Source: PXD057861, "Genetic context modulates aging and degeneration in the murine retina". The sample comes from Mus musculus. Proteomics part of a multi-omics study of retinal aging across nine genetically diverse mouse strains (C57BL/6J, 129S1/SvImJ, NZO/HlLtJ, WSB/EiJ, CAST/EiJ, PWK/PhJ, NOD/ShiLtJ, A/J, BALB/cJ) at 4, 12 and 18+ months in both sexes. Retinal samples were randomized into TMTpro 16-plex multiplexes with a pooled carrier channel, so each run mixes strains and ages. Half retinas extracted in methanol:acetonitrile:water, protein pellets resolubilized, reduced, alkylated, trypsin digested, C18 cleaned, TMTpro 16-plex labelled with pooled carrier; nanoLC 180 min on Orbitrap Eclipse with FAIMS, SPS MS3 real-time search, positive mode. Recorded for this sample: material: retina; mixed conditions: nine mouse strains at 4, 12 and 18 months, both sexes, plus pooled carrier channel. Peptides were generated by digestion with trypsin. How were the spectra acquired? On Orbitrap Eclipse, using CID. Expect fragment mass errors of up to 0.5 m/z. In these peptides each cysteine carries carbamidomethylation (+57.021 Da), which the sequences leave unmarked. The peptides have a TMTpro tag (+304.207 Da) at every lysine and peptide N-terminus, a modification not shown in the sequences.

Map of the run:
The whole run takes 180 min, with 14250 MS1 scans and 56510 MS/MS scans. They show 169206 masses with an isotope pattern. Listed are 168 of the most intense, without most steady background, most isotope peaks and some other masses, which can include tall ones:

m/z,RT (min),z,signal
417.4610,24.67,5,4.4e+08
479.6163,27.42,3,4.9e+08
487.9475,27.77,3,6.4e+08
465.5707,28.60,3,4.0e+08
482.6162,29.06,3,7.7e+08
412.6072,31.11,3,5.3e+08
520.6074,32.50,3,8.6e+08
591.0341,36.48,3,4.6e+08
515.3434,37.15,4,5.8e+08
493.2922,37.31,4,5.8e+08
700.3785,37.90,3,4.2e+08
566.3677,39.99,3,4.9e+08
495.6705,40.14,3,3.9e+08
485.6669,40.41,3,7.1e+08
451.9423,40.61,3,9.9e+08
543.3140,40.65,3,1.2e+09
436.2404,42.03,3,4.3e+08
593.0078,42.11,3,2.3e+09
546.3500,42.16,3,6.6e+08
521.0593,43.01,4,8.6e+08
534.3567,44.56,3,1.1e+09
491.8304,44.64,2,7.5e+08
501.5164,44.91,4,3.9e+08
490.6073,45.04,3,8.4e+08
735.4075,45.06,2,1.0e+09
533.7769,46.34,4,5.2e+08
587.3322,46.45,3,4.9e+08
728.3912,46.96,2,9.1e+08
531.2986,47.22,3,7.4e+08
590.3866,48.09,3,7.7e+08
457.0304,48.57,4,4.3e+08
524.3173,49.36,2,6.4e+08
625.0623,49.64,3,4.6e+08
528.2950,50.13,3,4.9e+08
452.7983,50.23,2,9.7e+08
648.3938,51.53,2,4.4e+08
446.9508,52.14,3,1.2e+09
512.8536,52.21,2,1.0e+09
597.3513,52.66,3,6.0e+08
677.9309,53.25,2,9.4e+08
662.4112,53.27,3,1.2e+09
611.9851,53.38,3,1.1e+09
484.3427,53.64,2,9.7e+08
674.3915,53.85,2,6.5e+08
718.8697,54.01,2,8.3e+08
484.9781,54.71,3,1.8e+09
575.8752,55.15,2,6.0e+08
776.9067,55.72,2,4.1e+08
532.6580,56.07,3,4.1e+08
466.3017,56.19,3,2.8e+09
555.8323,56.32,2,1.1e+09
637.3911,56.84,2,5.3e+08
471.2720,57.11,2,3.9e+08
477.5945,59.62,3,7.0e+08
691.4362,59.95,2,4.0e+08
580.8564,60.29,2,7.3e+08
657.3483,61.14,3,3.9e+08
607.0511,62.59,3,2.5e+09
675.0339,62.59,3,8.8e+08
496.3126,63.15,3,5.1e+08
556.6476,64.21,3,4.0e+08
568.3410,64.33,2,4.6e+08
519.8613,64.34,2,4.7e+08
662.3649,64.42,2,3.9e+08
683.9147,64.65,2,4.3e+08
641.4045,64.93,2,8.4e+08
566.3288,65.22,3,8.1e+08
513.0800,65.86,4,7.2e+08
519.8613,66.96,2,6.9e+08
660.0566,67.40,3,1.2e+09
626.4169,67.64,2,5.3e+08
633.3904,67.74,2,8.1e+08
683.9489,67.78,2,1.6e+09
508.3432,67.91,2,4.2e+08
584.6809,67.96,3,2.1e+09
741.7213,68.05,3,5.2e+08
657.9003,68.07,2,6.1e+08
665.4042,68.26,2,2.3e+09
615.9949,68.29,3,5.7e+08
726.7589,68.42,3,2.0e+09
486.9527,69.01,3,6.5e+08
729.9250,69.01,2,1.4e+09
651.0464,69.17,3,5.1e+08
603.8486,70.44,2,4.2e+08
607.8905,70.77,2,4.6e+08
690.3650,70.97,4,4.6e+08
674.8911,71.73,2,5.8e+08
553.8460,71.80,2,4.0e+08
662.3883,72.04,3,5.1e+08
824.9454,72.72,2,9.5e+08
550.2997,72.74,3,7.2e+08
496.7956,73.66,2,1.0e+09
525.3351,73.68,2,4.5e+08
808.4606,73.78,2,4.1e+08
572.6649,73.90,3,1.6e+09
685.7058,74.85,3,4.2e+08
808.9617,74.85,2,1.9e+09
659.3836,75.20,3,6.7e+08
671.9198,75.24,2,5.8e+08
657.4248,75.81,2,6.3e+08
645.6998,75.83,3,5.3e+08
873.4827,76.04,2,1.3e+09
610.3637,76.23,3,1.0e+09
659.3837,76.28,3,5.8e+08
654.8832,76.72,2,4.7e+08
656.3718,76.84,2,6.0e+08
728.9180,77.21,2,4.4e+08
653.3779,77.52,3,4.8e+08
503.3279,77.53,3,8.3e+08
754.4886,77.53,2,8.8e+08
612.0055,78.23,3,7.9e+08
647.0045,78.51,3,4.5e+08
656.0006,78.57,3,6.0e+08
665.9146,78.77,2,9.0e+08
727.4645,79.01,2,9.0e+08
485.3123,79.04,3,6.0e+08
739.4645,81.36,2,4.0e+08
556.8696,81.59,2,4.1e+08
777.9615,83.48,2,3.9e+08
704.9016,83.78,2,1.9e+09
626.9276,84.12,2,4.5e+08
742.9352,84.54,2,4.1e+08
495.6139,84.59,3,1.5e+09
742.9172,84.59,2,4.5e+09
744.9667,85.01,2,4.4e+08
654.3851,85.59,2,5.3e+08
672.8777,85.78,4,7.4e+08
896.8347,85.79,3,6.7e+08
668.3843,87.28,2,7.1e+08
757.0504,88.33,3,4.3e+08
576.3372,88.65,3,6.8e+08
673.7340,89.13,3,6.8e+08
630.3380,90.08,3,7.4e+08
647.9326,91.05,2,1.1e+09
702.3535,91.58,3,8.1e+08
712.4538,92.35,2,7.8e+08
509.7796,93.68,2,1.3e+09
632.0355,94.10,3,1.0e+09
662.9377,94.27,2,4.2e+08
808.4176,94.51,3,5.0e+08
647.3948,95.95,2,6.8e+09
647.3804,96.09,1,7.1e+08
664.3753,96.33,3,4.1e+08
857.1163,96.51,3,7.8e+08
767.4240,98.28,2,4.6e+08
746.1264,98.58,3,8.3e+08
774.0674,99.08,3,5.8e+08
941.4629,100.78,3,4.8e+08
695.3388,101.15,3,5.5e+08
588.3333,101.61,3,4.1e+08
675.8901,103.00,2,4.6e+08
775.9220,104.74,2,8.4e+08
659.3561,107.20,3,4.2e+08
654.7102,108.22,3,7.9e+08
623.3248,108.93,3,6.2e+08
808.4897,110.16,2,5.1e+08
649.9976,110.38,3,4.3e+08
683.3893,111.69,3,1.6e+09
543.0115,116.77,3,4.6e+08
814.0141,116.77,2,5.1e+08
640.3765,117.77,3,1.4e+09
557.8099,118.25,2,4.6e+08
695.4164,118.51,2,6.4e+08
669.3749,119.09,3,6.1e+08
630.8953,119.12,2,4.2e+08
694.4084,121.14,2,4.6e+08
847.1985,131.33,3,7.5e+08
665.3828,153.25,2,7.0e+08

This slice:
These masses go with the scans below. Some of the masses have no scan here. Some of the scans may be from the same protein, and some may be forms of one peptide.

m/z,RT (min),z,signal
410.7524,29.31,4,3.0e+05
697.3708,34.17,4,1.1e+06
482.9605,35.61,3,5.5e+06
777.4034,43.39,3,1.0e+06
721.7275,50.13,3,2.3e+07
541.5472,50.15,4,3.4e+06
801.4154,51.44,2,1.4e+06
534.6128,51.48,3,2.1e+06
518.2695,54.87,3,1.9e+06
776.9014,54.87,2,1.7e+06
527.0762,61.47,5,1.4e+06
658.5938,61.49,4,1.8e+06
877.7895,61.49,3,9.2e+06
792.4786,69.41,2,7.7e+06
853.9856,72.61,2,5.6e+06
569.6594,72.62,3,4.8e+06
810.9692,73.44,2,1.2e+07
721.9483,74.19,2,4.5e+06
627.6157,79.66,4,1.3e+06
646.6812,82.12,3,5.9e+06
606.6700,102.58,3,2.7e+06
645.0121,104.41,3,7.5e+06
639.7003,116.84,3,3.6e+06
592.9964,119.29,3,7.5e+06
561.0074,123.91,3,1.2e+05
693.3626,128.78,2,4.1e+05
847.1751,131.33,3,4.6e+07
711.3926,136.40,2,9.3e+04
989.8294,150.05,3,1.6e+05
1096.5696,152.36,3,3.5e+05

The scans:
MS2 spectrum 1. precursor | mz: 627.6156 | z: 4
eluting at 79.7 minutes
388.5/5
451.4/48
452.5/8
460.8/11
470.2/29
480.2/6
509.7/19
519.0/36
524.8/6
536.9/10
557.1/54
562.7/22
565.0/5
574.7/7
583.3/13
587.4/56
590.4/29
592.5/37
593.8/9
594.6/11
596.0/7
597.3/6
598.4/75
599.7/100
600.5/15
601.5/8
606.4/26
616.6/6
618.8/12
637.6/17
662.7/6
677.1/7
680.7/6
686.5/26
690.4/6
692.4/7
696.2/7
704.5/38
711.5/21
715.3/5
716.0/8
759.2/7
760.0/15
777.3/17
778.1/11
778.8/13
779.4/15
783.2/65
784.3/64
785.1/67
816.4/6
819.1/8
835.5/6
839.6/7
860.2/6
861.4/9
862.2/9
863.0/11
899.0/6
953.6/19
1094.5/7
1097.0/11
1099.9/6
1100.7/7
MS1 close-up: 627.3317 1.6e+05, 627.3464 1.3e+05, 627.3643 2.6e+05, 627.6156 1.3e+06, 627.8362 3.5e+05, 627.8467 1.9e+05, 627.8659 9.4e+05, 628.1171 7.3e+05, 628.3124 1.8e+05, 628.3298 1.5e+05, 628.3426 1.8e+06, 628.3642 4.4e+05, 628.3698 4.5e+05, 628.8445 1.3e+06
Interpreted peaks:
451.4: y1+
598.4: y2+
711.5: y3+
839.6: y4+
953.6: y5+
1100.7: y6+
587.4: b4++
704.5: b6++
470.2: b6+++
519.0: b7+++
557.1: b8+++
899.0: b9++
599.7: b9+++
686.5: b11+++
452.5: y1+ isotope
Leading candidate: IYCKPHFNQLFK
How sure: high, 98%
From: LIM domain and actin-binding protein 1 (Lima1, Q9ERG0)

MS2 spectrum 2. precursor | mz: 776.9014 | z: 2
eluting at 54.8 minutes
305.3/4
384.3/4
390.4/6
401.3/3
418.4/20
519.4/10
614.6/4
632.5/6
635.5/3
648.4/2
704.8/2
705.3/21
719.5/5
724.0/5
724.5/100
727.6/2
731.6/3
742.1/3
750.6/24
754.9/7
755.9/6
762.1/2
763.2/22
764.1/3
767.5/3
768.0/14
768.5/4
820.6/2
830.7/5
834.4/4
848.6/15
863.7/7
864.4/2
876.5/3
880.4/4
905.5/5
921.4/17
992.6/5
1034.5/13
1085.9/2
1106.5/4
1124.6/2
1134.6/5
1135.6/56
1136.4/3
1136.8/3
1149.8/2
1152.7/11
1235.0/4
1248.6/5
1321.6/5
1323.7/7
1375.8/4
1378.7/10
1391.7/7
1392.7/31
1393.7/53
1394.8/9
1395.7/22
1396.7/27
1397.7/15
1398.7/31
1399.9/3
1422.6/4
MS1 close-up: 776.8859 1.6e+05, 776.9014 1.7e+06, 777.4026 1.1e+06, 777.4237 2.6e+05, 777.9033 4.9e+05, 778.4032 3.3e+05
Interpreted peaks:
401.3: y3+
648.4: y5+
705.3: y6+
834.4: y7+
921.4: y8+
1034.5: y9+
1135.6: y10+
418.4: b1+
519.4: b2+
632.5: b3+
719.5: b4+
848.6: b5+
905.5: b6+
992.6: b7+
1152.7: b8+
1378.7: b10+
384.3: y3-NH3+
614.6: b3-H2O+
830.7: b5-H2O+
1134.6: b8-H2O+
390.4: a1+
820.6: a5+
768.0: p-H2O++
1136.4: y10+ isotope
Leading candidate: ITISEGSCPER
How sure: high, 99%
From: Poly(rC)-binding protein 4 (Pcbp4, P57724)

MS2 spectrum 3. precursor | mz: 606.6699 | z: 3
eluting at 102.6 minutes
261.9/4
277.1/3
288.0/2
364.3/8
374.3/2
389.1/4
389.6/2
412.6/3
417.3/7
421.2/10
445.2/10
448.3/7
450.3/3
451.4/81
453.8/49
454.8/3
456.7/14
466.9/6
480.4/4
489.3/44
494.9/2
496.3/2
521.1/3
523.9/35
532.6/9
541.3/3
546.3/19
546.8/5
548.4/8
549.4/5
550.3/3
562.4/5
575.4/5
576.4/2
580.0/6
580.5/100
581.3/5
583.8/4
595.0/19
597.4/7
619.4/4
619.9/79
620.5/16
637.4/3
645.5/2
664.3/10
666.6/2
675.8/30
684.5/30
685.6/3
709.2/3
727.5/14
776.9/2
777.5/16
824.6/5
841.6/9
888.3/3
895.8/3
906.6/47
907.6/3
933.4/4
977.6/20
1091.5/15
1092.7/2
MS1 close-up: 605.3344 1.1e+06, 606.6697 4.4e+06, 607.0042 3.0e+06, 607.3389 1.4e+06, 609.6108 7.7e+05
Interpreted peaks:
451.4: y1+
580.5: y2+
727.5: y3+
364.3: y3++
841.6: y4+
421.2: y4++
456.7: y5++
664.3: b3+
777.5: b4+
906.6: b5+
453.8: b5++
977.6: b6+
489.3: b6++
1091.5: b7+
546.3: b7++
619.9: b8++
684.5: b9++
824.6: y4-NH3+
581.3: y2+ isotope
907.6: b5+ isotope
1092.7: b7+ isotope
Leading candidate: MIDLEANFEK
How sure: high, 99%
From: V-type proton ATPase 116 kDa subunit a 1 (Atp6v0a1, Q9Z1G4)

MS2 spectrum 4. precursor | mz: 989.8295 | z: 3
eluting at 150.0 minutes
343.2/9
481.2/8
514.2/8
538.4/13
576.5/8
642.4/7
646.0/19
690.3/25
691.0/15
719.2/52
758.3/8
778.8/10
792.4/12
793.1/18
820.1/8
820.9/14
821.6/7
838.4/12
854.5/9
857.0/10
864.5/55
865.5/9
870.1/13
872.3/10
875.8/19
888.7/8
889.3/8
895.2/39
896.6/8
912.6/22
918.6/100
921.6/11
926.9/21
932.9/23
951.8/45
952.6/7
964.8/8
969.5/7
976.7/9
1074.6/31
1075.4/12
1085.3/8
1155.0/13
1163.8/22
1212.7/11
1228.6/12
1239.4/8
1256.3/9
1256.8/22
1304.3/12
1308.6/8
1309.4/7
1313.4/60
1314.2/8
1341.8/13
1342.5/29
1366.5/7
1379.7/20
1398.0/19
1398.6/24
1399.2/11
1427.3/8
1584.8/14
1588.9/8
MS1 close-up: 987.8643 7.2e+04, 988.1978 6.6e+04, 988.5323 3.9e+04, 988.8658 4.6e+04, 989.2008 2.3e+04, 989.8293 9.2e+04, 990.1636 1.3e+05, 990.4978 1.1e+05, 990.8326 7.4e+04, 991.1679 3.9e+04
Interpreted peaks:
343.2: y4+
642.4: y7+
1588.9: y16+
576.5: b3+
864.5: b5+
481.2: b6++
1074.6: b7+
1308.6: b9+
1379.7: b10+
719.2: b11++
820.9: b13++
1163.8: b19++
1256.8: b21++
1313.4: b22++
1341.8: b23++
1398.6: b24++
1304.3: b22-H2O++
865.5: b5+ isotope
1075.4: b7+ isotope
Leading candidate: SLACQPISFAGFGAEQEDLEGLGLGP
How sure: fairly high, 90%
From: DNA polymerase delta subunit 2 (Pold2, O35654)

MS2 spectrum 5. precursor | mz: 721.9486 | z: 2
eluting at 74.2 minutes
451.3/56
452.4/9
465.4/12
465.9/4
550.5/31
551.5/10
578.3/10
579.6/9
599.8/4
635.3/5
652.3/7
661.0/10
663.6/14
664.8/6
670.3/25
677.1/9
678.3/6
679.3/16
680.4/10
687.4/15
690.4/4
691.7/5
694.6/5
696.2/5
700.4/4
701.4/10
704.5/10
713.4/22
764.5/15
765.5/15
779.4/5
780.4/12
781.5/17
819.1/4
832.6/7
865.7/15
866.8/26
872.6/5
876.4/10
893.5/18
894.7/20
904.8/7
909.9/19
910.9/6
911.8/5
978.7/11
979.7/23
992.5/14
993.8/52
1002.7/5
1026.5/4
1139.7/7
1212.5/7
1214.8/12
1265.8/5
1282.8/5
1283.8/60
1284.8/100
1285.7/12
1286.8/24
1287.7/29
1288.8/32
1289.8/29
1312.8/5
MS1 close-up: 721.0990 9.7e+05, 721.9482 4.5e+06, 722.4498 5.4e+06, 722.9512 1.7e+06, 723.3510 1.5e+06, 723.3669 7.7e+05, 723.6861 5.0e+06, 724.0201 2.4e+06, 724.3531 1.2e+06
Interpreted peaks:
451.3: y1+
550.5: y2+
663.6: y3+
764.5: y4+
865.7: y5+
978.7: y6+
465.4: b1+
578.3: b2+
679.3: b3+
780.4: b4+
893.5: b5+
992.5: b6+
452.4: y1+ isotope
551.5: y2+ isotope
Leading candidate: CLTTIVK
How sure: high, 99%
From: Annexin A1 (Anxa1, P10107)

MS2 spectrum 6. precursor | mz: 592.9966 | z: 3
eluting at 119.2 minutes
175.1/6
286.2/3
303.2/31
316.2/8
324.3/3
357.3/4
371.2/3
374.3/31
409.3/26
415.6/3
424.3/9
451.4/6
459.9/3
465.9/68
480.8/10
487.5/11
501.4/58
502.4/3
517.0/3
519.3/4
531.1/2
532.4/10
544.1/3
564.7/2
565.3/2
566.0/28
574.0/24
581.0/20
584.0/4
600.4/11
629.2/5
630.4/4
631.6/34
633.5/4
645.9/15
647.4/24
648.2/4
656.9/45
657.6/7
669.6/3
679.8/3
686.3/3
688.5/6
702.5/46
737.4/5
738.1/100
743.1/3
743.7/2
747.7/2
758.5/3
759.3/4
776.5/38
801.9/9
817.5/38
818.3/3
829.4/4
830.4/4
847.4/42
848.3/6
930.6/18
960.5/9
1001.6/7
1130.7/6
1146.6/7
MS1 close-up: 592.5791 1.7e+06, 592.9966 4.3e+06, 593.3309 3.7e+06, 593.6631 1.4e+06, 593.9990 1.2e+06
Interpreted peaks:
175.1: y1+
303.2: y2+
374.3: y3+
487.5: y4+
647.4: y5+
324.3: y5++
776.5: y6+
847.4: y7+
424.3: y7++
960.5: y8+
480.8: y8++
1146.6: y9+
574.0: y9++
679.8: y11++
532.4: b2+
631.6: b3+
316.2: b3++
817.5: b4+
409.3: b4++
930.6: b5+
465.9: b5++
1001.6: b6+
501.4: b6++
1130.7: b7+
566.0: b7++
645.9: b8++
702.5: b9++
738.1: b10++
801.9: b11++
286.2: y2-NH3+
357.3: y3-NH3+
759.3: y6-NH3+
830.4: y7-NH3+
648.2: y5+ isotope
818.3: b4+ isotope
848.3: y7+ isotope
Leading candidate: NIVWIAECIAQR
How sure: high, 99%
From: V-type proton ATPase subunit d 1 (Atp6v0d1, P51863)

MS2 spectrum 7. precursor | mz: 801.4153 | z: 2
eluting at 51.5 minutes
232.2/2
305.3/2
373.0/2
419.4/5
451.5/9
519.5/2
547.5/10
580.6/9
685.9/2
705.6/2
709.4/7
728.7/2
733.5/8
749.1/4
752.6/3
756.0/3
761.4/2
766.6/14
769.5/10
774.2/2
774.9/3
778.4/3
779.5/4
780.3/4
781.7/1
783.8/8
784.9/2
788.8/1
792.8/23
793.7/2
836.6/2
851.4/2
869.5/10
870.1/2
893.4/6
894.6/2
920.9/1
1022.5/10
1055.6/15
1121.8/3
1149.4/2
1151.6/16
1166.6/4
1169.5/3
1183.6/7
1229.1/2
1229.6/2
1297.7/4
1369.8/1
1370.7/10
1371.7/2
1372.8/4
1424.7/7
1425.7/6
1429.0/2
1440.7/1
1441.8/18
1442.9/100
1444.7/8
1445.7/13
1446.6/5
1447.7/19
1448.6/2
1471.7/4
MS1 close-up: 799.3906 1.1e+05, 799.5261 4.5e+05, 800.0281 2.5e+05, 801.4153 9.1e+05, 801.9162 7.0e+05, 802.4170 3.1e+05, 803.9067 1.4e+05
Interpreted peaks:
451.5: y1+
580.6: y2+
709.4: y3+
869.5: y4+
1055.6: y5+
1183.6: y6+
419.4: b1+
547.5: b2+
733.5: b3+
893.4: b4+
1022.5: b5+
1151.6: b6+
851.4: y4-H2O+
1166.6: y6-NH3+
705.6: a3+
792.8: p-H2O++
894.6: b4+ isotope
Leading candidate: NQWCEEK
How sure: high, 99%
From: S-phase kinase-associated protein 1 (Skp1, Q9WTX5)

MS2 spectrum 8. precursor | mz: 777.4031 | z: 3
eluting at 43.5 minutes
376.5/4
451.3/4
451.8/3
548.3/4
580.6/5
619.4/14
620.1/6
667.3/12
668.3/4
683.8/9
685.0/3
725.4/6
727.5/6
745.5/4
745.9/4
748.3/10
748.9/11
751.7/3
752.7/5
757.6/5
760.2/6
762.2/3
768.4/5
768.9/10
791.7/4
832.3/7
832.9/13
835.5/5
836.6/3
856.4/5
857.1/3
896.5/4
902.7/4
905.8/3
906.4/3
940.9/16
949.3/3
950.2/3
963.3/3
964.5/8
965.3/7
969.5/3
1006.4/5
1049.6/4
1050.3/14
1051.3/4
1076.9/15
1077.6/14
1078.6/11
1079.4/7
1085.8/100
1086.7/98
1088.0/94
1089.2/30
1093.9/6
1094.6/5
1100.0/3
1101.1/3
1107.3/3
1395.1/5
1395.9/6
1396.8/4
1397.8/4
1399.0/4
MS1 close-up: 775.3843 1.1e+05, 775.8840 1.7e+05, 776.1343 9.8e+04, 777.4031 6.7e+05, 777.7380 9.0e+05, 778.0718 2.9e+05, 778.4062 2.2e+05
Interpreted peaks:
451.3: y1+
667.3: y3+
683.8: y9++
748.9: y10++
856.4: y12++
835.5: b5+
964.5: b6+
832.9: b12++
940.9: b14++
619.4: b3+ or y8++
668.3: y3+ isotope
836.6: b5+ isotope
Leading candidate: SQVSEEEGREVESEK
How sure: fairly high, 90%
From: Protein 4.1 (Epb41, P48193)

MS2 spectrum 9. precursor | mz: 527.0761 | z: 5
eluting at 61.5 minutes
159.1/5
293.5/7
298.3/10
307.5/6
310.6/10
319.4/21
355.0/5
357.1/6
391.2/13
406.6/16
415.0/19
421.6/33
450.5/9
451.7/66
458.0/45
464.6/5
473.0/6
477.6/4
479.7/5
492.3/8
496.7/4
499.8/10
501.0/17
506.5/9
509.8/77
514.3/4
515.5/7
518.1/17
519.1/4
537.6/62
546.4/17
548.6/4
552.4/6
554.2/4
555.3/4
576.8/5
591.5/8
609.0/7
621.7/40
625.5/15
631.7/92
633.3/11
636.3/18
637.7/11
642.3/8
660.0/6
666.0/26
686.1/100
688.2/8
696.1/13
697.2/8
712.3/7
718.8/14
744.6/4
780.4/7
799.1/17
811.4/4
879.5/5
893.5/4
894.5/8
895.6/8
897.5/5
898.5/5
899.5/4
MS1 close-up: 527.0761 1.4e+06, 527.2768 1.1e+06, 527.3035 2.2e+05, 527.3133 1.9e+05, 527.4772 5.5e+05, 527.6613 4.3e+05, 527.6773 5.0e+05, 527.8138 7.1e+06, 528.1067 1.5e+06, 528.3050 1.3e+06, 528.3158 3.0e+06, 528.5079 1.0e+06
Interpreted peaks:
451.7: y1+
637.7: y2+
319.4: y2++
631.7: y8++
696.1: y9++
537.6: b7++
621.7: b9++
686.1: b10++
799.1: b12++
Leading candidate: RGEEPAEPAEPEPTEAWK
How sure: fairly high, 95%
From: Protein 4.1 (Epb41, P48193)

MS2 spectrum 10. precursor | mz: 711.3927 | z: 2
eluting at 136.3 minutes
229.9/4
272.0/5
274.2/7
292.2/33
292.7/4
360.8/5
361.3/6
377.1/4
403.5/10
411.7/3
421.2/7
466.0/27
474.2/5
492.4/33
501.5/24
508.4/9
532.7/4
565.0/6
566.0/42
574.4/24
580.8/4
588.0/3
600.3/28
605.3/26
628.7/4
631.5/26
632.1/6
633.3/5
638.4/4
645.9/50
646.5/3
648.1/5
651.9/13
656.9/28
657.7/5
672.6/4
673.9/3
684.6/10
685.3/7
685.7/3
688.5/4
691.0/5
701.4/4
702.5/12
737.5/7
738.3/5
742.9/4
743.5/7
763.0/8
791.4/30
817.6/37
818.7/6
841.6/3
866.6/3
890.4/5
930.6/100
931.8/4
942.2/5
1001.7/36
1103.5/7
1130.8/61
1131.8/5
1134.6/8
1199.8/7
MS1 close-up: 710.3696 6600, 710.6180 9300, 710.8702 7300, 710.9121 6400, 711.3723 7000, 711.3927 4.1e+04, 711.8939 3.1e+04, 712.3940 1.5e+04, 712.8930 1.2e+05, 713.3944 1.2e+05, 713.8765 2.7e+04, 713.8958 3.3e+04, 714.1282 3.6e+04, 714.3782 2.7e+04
Compared with scan 6, this peptide measures about 355.20 Da lighter. Shared peaks include that scan's b3+, b4+, b5+, b6+ and b7+. Shifted by that mass: scan 6's y5+ to 292.2 (y2+ here), y6+ to 421.2 (y3+ here), y7+ to 492.4 (y4+ here), y8+ to 605.3 (y5+ here), y9+ to 791.4 (y6+ here).
Interpreted peaks:
292.2: y2+
421.2: y3+
492.4: y4+
605.3: y5+
791.4: y6+
631.5: b3+
817.6: b4+
930.6: b5+
1001.7: b6+
1130.8: b7+
274.2: y2-H2O+
474.2: y4-H2O+
702.5: p-H2O++
818.7: b4+ isotope
1131.8: b7+ isotope
Leading candidate: NIVWIAECI
How sure: high, 99%
From: V-type proton ATPase subunit d 1 (Atp6v0d1, P51863) (or a close relative)

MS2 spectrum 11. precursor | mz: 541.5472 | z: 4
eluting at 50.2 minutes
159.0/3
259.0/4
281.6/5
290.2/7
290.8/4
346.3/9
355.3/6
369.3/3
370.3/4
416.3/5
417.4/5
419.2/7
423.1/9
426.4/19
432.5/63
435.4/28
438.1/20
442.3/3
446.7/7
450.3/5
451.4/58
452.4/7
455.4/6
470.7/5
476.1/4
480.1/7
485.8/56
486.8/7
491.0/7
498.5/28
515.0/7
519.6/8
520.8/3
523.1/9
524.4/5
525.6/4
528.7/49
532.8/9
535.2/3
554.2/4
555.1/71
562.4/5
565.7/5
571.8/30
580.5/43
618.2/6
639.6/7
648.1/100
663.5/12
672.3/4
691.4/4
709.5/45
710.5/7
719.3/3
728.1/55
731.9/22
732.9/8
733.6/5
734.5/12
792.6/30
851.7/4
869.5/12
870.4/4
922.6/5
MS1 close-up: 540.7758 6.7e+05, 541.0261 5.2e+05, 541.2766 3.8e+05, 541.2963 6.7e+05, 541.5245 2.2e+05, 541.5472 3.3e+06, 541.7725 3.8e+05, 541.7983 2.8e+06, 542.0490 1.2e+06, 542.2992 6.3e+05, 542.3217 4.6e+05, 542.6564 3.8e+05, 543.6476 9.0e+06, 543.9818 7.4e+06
Relative to scan 7, the neutral mass is about 561.34 Da heavier. The peaks in common include that scan's y1+, y2+, y3+ and y4+.
Interpreted peaks:
451.4: y1+
580.5: y2+
709.5: y3+
869.5: y4+
435.4: y4++
528.7: y5++
555.1: b4++
648.1: b5++
728.1: b6++
792.6: b7++
562.4: y2-H2O+
691.4: y3-H2O+
426.4: y4-H2O++
519.6: y5-H2O++ or y5-NH3++
452.4: y1+ isotope
710.5: y3+ isotope
870.4: y4+ isotope
Leading candidate: KENQWCEEK
How sure: high, 99%
From: S-phase kinase-associated protein 1 (Skp1, Q9WTX5)

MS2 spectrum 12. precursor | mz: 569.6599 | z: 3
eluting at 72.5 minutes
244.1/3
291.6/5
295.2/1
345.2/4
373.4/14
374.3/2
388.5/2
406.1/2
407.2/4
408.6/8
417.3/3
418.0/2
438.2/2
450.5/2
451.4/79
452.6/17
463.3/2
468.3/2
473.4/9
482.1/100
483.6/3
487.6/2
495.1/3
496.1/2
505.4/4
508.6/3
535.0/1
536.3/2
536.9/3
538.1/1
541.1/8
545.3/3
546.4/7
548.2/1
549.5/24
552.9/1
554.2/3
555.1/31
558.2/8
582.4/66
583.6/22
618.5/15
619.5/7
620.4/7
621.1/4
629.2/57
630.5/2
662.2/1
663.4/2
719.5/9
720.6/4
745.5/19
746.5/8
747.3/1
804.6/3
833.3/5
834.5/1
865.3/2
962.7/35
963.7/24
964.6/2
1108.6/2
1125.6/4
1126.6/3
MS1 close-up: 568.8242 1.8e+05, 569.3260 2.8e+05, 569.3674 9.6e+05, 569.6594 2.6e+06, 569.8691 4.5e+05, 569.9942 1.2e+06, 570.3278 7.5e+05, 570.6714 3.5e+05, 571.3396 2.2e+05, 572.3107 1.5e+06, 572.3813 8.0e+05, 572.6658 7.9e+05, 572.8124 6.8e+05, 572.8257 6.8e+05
Interpreted peaks:
451.4: y1+
582.4: y2+
745.5: y3+
373.4: y3++
495.1: y5++
545.3: y6++
505.4: b2+
618.5: b3+
719.5: b4+
417.3: b5++
962.7: b6+
482.1: b6++
1125.6: b7+
629.2: b8++
408.6: b5-H2O++
583.6: y2+ isotope
619.5: b3+ isotope
720.6: b4+ isotope
746.5: y3+ isotope
963.7: b6+ isotope
1126.6: b7+ isotope
Leading candidate: TVITNEYMK
How sure: fairly high, 95%
From: Phosphatidylinositol transfer protein alpha isoform (Pitpna, P53810)

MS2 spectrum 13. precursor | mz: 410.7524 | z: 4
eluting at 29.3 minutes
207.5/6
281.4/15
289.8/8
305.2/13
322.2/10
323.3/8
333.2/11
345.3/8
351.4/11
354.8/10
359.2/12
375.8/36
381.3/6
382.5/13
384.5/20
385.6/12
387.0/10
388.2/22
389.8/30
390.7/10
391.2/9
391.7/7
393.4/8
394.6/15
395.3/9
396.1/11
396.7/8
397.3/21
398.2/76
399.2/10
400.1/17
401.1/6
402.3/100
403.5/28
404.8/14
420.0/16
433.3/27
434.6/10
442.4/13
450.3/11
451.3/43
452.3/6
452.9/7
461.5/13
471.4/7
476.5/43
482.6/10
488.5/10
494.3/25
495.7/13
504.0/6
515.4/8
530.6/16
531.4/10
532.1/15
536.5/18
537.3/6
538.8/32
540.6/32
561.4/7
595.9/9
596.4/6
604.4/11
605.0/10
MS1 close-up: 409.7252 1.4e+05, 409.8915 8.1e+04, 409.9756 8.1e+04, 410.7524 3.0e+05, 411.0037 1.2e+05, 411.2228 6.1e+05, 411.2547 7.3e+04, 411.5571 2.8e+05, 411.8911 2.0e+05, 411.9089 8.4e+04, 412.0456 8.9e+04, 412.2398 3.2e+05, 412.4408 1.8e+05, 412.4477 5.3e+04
Interpreted peaks:
451.3: y1+
420.0: y4++
476.5: y5++
540.6: y6++
604.4: y7++
433.3: b1+
561.4: b2+
538.8: b6++
452.3: y1+ isotope
Leading candidate: QQQIHHIK
How sure: high, 99%
From: Vam6/Vps39-like protein (Vps39, Q8R5L3)

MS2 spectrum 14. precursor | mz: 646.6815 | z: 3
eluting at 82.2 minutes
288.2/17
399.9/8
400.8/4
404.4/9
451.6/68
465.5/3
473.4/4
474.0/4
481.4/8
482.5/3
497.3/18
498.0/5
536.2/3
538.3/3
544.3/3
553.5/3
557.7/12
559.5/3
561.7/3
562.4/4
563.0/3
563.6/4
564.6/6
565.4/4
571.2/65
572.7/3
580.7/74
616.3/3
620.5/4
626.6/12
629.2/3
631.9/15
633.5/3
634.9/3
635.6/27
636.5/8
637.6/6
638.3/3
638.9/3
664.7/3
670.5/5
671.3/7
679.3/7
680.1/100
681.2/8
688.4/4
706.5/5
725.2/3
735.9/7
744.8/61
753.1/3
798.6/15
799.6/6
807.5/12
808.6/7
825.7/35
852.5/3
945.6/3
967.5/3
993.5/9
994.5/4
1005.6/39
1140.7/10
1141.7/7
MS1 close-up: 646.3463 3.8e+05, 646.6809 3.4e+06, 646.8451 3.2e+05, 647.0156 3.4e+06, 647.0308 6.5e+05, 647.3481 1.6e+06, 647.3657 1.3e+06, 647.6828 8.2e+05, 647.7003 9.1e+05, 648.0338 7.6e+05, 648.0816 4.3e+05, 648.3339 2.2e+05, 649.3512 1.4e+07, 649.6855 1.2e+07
Interpreted peaks:
451.6: y1+
580.7: y2+
798.6: y4+
399.9: y4++
945.6: y5+
557.7: y7++
465.5: b1+
825.7: b5+
993.5: b7+
497.3: b7++
1140.7: b8+
571.2: b8++
680.1: b10++
744.8: b11++
706.5: b4-H2O+
807.5: b5-H2O+
635.6: b9-H2O++
799.6: y4+ isotope
808.6: b5-H2O+ isotope
994.5: b7+ isotope
1141.7: b8+ isotope
Leading candidate: CATSTPAFFAEK
How sure: high, 99%
From: Annexin A1 (Anxa1, P10107)

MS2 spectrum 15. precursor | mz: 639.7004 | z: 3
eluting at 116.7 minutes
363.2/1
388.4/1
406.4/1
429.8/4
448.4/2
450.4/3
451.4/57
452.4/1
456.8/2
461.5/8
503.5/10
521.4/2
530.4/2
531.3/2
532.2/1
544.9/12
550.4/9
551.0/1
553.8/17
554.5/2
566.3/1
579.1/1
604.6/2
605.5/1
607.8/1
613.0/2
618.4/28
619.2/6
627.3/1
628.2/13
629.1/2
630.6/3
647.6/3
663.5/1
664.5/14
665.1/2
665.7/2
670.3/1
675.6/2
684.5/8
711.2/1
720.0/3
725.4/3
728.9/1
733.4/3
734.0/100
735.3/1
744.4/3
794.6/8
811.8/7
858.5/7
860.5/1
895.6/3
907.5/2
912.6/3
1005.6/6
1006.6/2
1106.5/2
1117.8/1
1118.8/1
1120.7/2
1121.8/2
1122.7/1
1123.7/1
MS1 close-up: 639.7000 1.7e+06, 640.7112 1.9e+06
Interpreted peaks:
451.4: y1+
550.4: y2+
664.5: y3+
912.6: y5+
461.5: b2+
744.4: b4+
858.5: b5+
429.8: b5++
1005.6: b6+
503.5: b6++
553.8: b7++
684.5: b9++
734.0: b10++
794.6: y4-NH3+
895.6: y5-NH3+
720.0: y9-H2O++
544.9: b7-H2O++
618.4: b8-H2O++
675.6: b9-H2O++
452.4: y1+ isotope
1006.6: b6+ isotope
Leading candidate: GVPWNFTFNVK
How sure: high, 99%
From: Protein 4.1 (Epb41, P48193)

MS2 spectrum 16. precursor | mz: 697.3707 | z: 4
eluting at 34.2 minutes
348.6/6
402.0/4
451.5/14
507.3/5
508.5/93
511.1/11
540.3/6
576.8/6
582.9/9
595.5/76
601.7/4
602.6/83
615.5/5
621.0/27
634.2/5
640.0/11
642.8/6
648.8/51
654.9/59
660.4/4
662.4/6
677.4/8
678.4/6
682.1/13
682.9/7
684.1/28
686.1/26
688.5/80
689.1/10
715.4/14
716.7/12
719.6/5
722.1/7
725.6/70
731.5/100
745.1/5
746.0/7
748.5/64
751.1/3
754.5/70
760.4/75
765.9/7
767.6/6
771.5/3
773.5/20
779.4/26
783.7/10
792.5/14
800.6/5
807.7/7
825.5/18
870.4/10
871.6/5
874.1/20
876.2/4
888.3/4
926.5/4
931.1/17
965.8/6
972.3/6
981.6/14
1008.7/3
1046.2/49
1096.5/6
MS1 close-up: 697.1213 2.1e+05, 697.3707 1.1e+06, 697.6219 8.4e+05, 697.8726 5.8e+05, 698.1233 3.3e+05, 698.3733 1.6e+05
Interpreted peaks:
451.5: y1+
508.5: y2+
595.5: y3+
825.5: y5+
926.5: y6+
792.5: y12++
1008.7: y13++
771.5: b4+
602.6: b5++
511.1: b8+++
874.1: b10++
931.1: b11++
981.6: b12++
654.9: b12+++
1046.2: b13++
731.5: b14+++
807.7: y5-H2O+
783.7: y12-H2O++
Leading candidate: HEAEKPETSENTETSGK
How sure: high, 99%
From: LIM domain and actin-binding protein 1 (Lima1, Q9ERG0)

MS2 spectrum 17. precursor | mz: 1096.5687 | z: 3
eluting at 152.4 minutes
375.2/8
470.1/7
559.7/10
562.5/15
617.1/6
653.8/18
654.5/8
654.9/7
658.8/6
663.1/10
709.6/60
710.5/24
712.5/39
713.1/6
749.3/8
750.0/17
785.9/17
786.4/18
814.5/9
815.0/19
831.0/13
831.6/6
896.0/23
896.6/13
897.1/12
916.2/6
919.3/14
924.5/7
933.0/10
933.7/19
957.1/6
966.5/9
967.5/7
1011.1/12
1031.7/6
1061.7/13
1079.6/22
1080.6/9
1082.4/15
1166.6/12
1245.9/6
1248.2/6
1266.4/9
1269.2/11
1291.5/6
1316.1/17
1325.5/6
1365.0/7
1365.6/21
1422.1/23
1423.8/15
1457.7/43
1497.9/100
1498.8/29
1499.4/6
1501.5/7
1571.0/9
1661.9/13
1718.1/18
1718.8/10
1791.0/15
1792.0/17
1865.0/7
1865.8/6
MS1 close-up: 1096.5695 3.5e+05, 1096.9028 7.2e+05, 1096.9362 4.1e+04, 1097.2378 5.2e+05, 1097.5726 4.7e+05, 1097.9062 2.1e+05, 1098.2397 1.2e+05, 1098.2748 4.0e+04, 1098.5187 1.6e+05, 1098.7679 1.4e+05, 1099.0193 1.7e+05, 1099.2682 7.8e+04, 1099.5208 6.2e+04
Interpreted peaks:
375.2: y3+
559.7: y5+
1497.9: y14+
749.3: y14++
831.0: y15++
1718.1: y16+
1865.0: y17+
933.0: y17++
1011.1: y19++
562.5: b3+
709.6: b4+
966.5: b6+
1079.6: b7+
663.1: b10++
1423.8: b11+
712.5: b11++
1571.0: b12+
1791.0: b14+
896.0: b14++
1266.4: b21++
1316.1: b22++
1365.6: b23++
1422.1: b24++
1457.7: b25++
1061.7: y20++ or b7-H2O+
710.5: b4+ isotope
967.5: b6+ isotope
1080.6: b7+ isotope
1498.8: y14+ isotope
1792.0: b14+ isotope
1865.8: y17+ isotope
Leading candidate: SVAFPCISTGVFGYPNEEAAEVVLASLR
How sure: high, 99%
From: ADP-ribose glycohydrolase MACROD1 (Macrod1, Q922B1)

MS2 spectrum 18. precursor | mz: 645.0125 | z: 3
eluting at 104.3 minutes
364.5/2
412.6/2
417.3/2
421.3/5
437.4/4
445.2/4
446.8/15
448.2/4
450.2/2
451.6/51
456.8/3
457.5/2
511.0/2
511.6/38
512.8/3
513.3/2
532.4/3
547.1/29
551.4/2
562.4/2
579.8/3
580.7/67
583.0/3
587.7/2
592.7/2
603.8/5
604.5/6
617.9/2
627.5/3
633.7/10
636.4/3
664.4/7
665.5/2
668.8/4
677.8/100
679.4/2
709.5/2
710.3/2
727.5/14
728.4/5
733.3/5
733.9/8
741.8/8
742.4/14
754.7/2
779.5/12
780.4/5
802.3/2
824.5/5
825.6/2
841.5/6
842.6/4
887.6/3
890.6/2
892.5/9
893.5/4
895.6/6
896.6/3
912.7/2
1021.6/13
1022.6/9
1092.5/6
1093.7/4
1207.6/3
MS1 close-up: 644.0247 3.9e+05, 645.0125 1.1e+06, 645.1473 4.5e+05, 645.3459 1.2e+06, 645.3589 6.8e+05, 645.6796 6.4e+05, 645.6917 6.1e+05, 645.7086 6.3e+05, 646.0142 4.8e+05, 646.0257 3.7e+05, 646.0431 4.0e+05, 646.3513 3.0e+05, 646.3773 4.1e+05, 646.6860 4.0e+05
Compared with scan 3, this peptide measures about 115.03 Da heavier. Recurring here: scan 3's y1+, y2+, y3+, y4+, y4++ and y5++. Shifted by that mass, divided by the ion's charge: that scan's b3+ to 779.5 (b4+ here), b4+ to 892.5 (b5+ here), b5+ to 1021.6 (b6+ here), b5++ to 511.6 (b6++ here), b6+ to 1092.5 (b7+ here).
Interpreted peaks:
451.6: y1+
580.7: y2+
727.5: y3+
841.5: y4+
421.3: y4++
912.7: y5+
456.8: y5++
551.4: b2+
664.4: b3+
779.5: b4+
892.5: b5+
446.8: b5++
1021.6: b6+
511.6: b6++
1092.5: b7+
547.1: b7++
677.8: b9++
741.8: b10++
562.4: y2-H2O+
709.5: y3-H2O+
824.5: y4-NH3+
636.4: a3+
665.5: b3+ isotope
728.4: y3+ isotope
780.4: b4+ isotope
825.6: y4-NH3+ isotope
893.5: b5+ isotope
1022.6: b6+ isotope
1093.7: b7+ isotope
Leading candidate: DMIDLEANFEK
How sure: high, 99%
From: V-type proton ATPase 116 kDa subunit a 1 (Atp6v0a1, Q9Z1G4)

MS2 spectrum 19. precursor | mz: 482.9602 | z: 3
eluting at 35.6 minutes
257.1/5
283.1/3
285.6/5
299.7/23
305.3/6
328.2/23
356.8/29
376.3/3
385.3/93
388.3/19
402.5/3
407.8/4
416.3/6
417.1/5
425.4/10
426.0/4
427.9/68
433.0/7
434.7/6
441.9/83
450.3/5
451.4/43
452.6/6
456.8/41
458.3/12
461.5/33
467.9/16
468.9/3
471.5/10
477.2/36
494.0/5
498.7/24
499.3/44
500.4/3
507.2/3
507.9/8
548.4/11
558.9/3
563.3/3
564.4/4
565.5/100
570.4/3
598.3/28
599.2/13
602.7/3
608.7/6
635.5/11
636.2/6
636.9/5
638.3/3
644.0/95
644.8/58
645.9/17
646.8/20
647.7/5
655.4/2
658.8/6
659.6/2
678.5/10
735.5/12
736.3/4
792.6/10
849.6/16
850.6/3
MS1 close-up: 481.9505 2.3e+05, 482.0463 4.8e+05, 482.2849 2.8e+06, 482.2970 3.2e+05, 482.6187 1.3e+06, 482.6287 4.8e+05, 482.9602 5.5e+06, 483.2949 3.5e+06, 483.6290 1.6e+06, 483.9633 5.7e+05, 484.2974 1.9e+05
Interpreted peaks:
451.4: y1+
565.5: y2+
678.5: y3+
735.5: y4+
792.6: y5+
849.6: y6+
425.4: y6++
494.0: y7++
461.5: b2+
598.3: b3+
299.7: b3++
655.4: b4+
328.2: b4++
356.8: b5++
385.3: b6++
441.9: b7++
498.7: b8++
548.4: y2-NH3+
570.4: a3+
477.2: p-H2O+++
452.6: y1+ isotope
599.2: b3+ isotope
736.3: y4+ isotope
850.6: y6+ isotope
Leading candidate: GVHGGGLNK
How sure: high, 99%
From: Profilin-2 (Pfn2, Q9JJV2)

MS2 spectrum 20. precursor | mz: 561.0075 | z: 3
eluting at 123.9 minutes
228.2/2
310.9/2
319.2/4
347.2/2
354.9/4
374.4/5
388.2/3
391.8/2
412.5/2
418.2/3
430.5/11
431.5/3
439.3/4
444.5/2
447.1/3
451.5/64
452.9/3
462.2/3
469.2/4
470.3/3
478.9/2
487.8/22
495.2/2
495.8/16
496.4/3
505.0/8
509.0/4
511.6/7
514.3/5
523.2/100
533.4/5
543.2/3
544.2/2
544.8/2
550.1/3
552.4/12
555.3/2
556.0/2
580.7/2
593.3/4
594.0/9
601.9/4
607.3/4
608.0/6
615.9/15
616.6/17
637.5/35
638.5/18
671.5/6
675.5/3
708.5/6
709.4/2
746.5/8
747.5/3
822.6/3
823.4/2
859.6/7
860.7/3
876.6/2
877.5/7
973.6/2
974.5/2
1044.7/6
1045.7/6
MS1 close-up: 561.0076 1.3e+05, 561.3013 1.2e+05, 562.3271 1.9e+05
Interpreted peaks:
451.5: y1+
637.5: y2+
708.5: y3+
822.6: y4+
675.5: b3+
746.5: b4+
859.6: b5+
430.5: b5++
973.6: b6+
487.8: b6++
1044.7: b7+
523.2: b7++
615.9: b8++
638.5: y2+ isotope
709.4: y3+ isotope
747.5: b4+ isotope
860.7: b5+ isotope
Leading candidate: LWAALNAWK
How sure: high, 99%
From: Grancalcin (Gca, Q8VC88)

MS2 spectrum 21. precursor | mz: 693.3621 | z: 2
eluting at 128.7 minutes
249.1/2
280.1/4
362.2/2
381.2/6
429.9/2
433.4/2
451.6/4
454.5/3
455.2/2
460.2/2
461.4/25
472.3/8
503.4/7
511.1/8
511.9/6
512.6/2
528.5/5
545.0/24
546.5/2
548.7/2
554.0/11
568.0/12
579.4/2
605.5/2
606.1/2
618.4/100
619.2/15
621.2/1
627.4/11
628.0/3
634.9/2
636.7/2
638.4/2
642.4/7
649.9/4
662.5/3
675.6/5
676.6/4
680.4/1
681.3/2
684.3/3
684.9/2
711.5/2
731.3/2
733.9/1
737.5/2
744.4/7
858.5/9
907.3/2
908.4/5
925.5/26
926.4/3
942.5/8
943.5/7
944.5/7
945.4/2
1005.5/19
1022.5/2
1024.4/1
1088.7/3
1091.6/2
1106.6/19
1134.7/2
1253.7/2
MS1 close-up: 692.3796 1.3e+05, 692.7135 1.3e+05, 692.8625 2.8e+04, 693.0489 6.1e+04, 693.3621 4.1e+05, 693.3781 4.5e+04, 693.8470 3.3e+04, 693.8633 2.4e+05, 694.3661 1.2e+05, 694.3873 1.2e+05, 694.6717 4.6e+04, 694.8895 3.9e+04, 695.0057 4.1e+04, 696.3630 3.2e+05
Compared with scan 15, this peptide measures about 531.37 Da lighter. Shared peaks include scan 15's b2+, b4+, b5+ and b6+. Shifted by that mass: that scan's y5+ to 381.2 (y3+ here).
Interpreted peaks:
280.1: y2+
381.2: y3+
642.4: y5+
925.5: y7+
461.4: b2+
744.4: b4+
858.5: b5+
1005.5: b6+
1106.6: b7+
1253.7: b8+
908.4: y7-NH3+
1088.7: b7-H2O+
433.4: a2+
926.4: y7+ isotope
Leading candidate: GVPWNFTFN
How sure: high, 99%
From: Protein 4.1 (Epb41, P48193)

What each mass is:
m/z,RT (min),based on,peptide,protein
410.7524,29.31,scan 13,QQQIHHIK,Vps39
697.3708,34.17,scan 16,HEAEKPETSENTETSGK,Lima1
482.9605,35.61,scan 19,GVHGGGLNK,Pfn2
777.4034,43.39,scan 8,SQVSEEEGREVESEK,Epb41
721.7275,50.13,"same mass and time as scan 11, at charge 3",KENQWCEEK,Skp1
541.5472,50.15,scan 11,KENQWCEEK,Skp1
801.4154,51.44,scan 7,NQWCEEK,Skp1
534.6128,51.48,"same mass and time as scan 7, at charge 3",NQWCEEK,Skp1
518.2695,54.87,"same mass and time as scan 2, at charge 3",ITISEGSCPER,Pcbp4
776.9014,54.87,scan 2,ITISEGSCPER,Pcbp4
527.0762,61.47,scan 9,RGEEPAEPAEPEPTEAWK,Epb41
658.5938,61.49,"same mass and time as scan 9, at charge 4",RGEEPAEPAEPEPTEAWK,Epb41
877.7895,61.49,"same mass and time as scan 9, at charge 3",RGEEPAEPAEPEPTEAWK,Epb41
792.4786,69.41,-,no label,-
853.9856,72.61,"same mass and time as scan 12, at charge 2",TVITNEYMK,Pitpna
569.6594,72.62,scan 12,TVITNEYMK,Pitpna
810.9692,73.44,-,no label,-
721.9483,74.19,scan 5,CLTTIVK,Anxa1
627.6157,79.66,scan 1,IYCKPHFNQLFK,Lima1
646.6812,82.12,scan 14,CATSTPAFFAEK,Anxa1
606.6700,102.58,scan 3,MIDLEANFEK,Atp6v0a1
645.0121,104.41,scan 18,DMIDLEANFEK,Atp6v0a1
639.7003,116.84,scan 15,GVPWNFTFNVK,Epb41
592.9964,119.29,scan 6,NIVWIAECIAQR,Atp6v0d1
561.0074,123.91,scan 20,LWAALNAWK,Gca
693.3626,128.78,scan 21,GVPWNFTFN,Epb41
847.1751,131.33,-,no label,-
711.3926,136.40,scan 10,NIVWIAECI,Atp6v0d1 (or a close relative)
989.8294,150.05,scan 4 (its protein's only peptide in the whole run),SLACQPISFAGFGAEQEDLEGLGLGP,Pold2 (rests on one peptide)
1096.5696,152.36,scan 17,SVAFPCISTGVFGYPNEEAAEVVLASLR,Macrod1

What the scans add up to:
- Scans 1 and 16: 2 peptides of LIM domain and actin-binding protein 1 (Lima1, Q9ERG0). These scans cover residues 170-186 and 434-445 of its 753 residues.
- Scans 3 and 18: 2 peptides of V-type proton ATPase 116 kDa subunit a 1 (Atp6v0a1, Q9Z1G4). These scans cover residues 93-103 of its 839 residues.
- Scans 5 and 14: 2 peptides of Annexin A1 (Anxa1, P10107). These scans cover residues 263-281 of its 346 residues.
- Scans 6 and 10: 2 peptides of V-type proton ATPase subunit d 1 (Atp6v0d1, P51863). These scans cover residues 328-339 of its 351 residues. 1 of the peptides could also come from a close relative.
- Scans 7 and 11: 2 peptides of S-phase kinase-associated protein 1 (Skp1, Q9WTX5). These scans cover residues 155-163 of its 163 residues.
- Scans 8, 9, 15 and 21: 4 peptides of Protein 4.1 (Epb41, P48193). These scans cover residues 94-108, 278-288 and 592-609 of its 858 residues.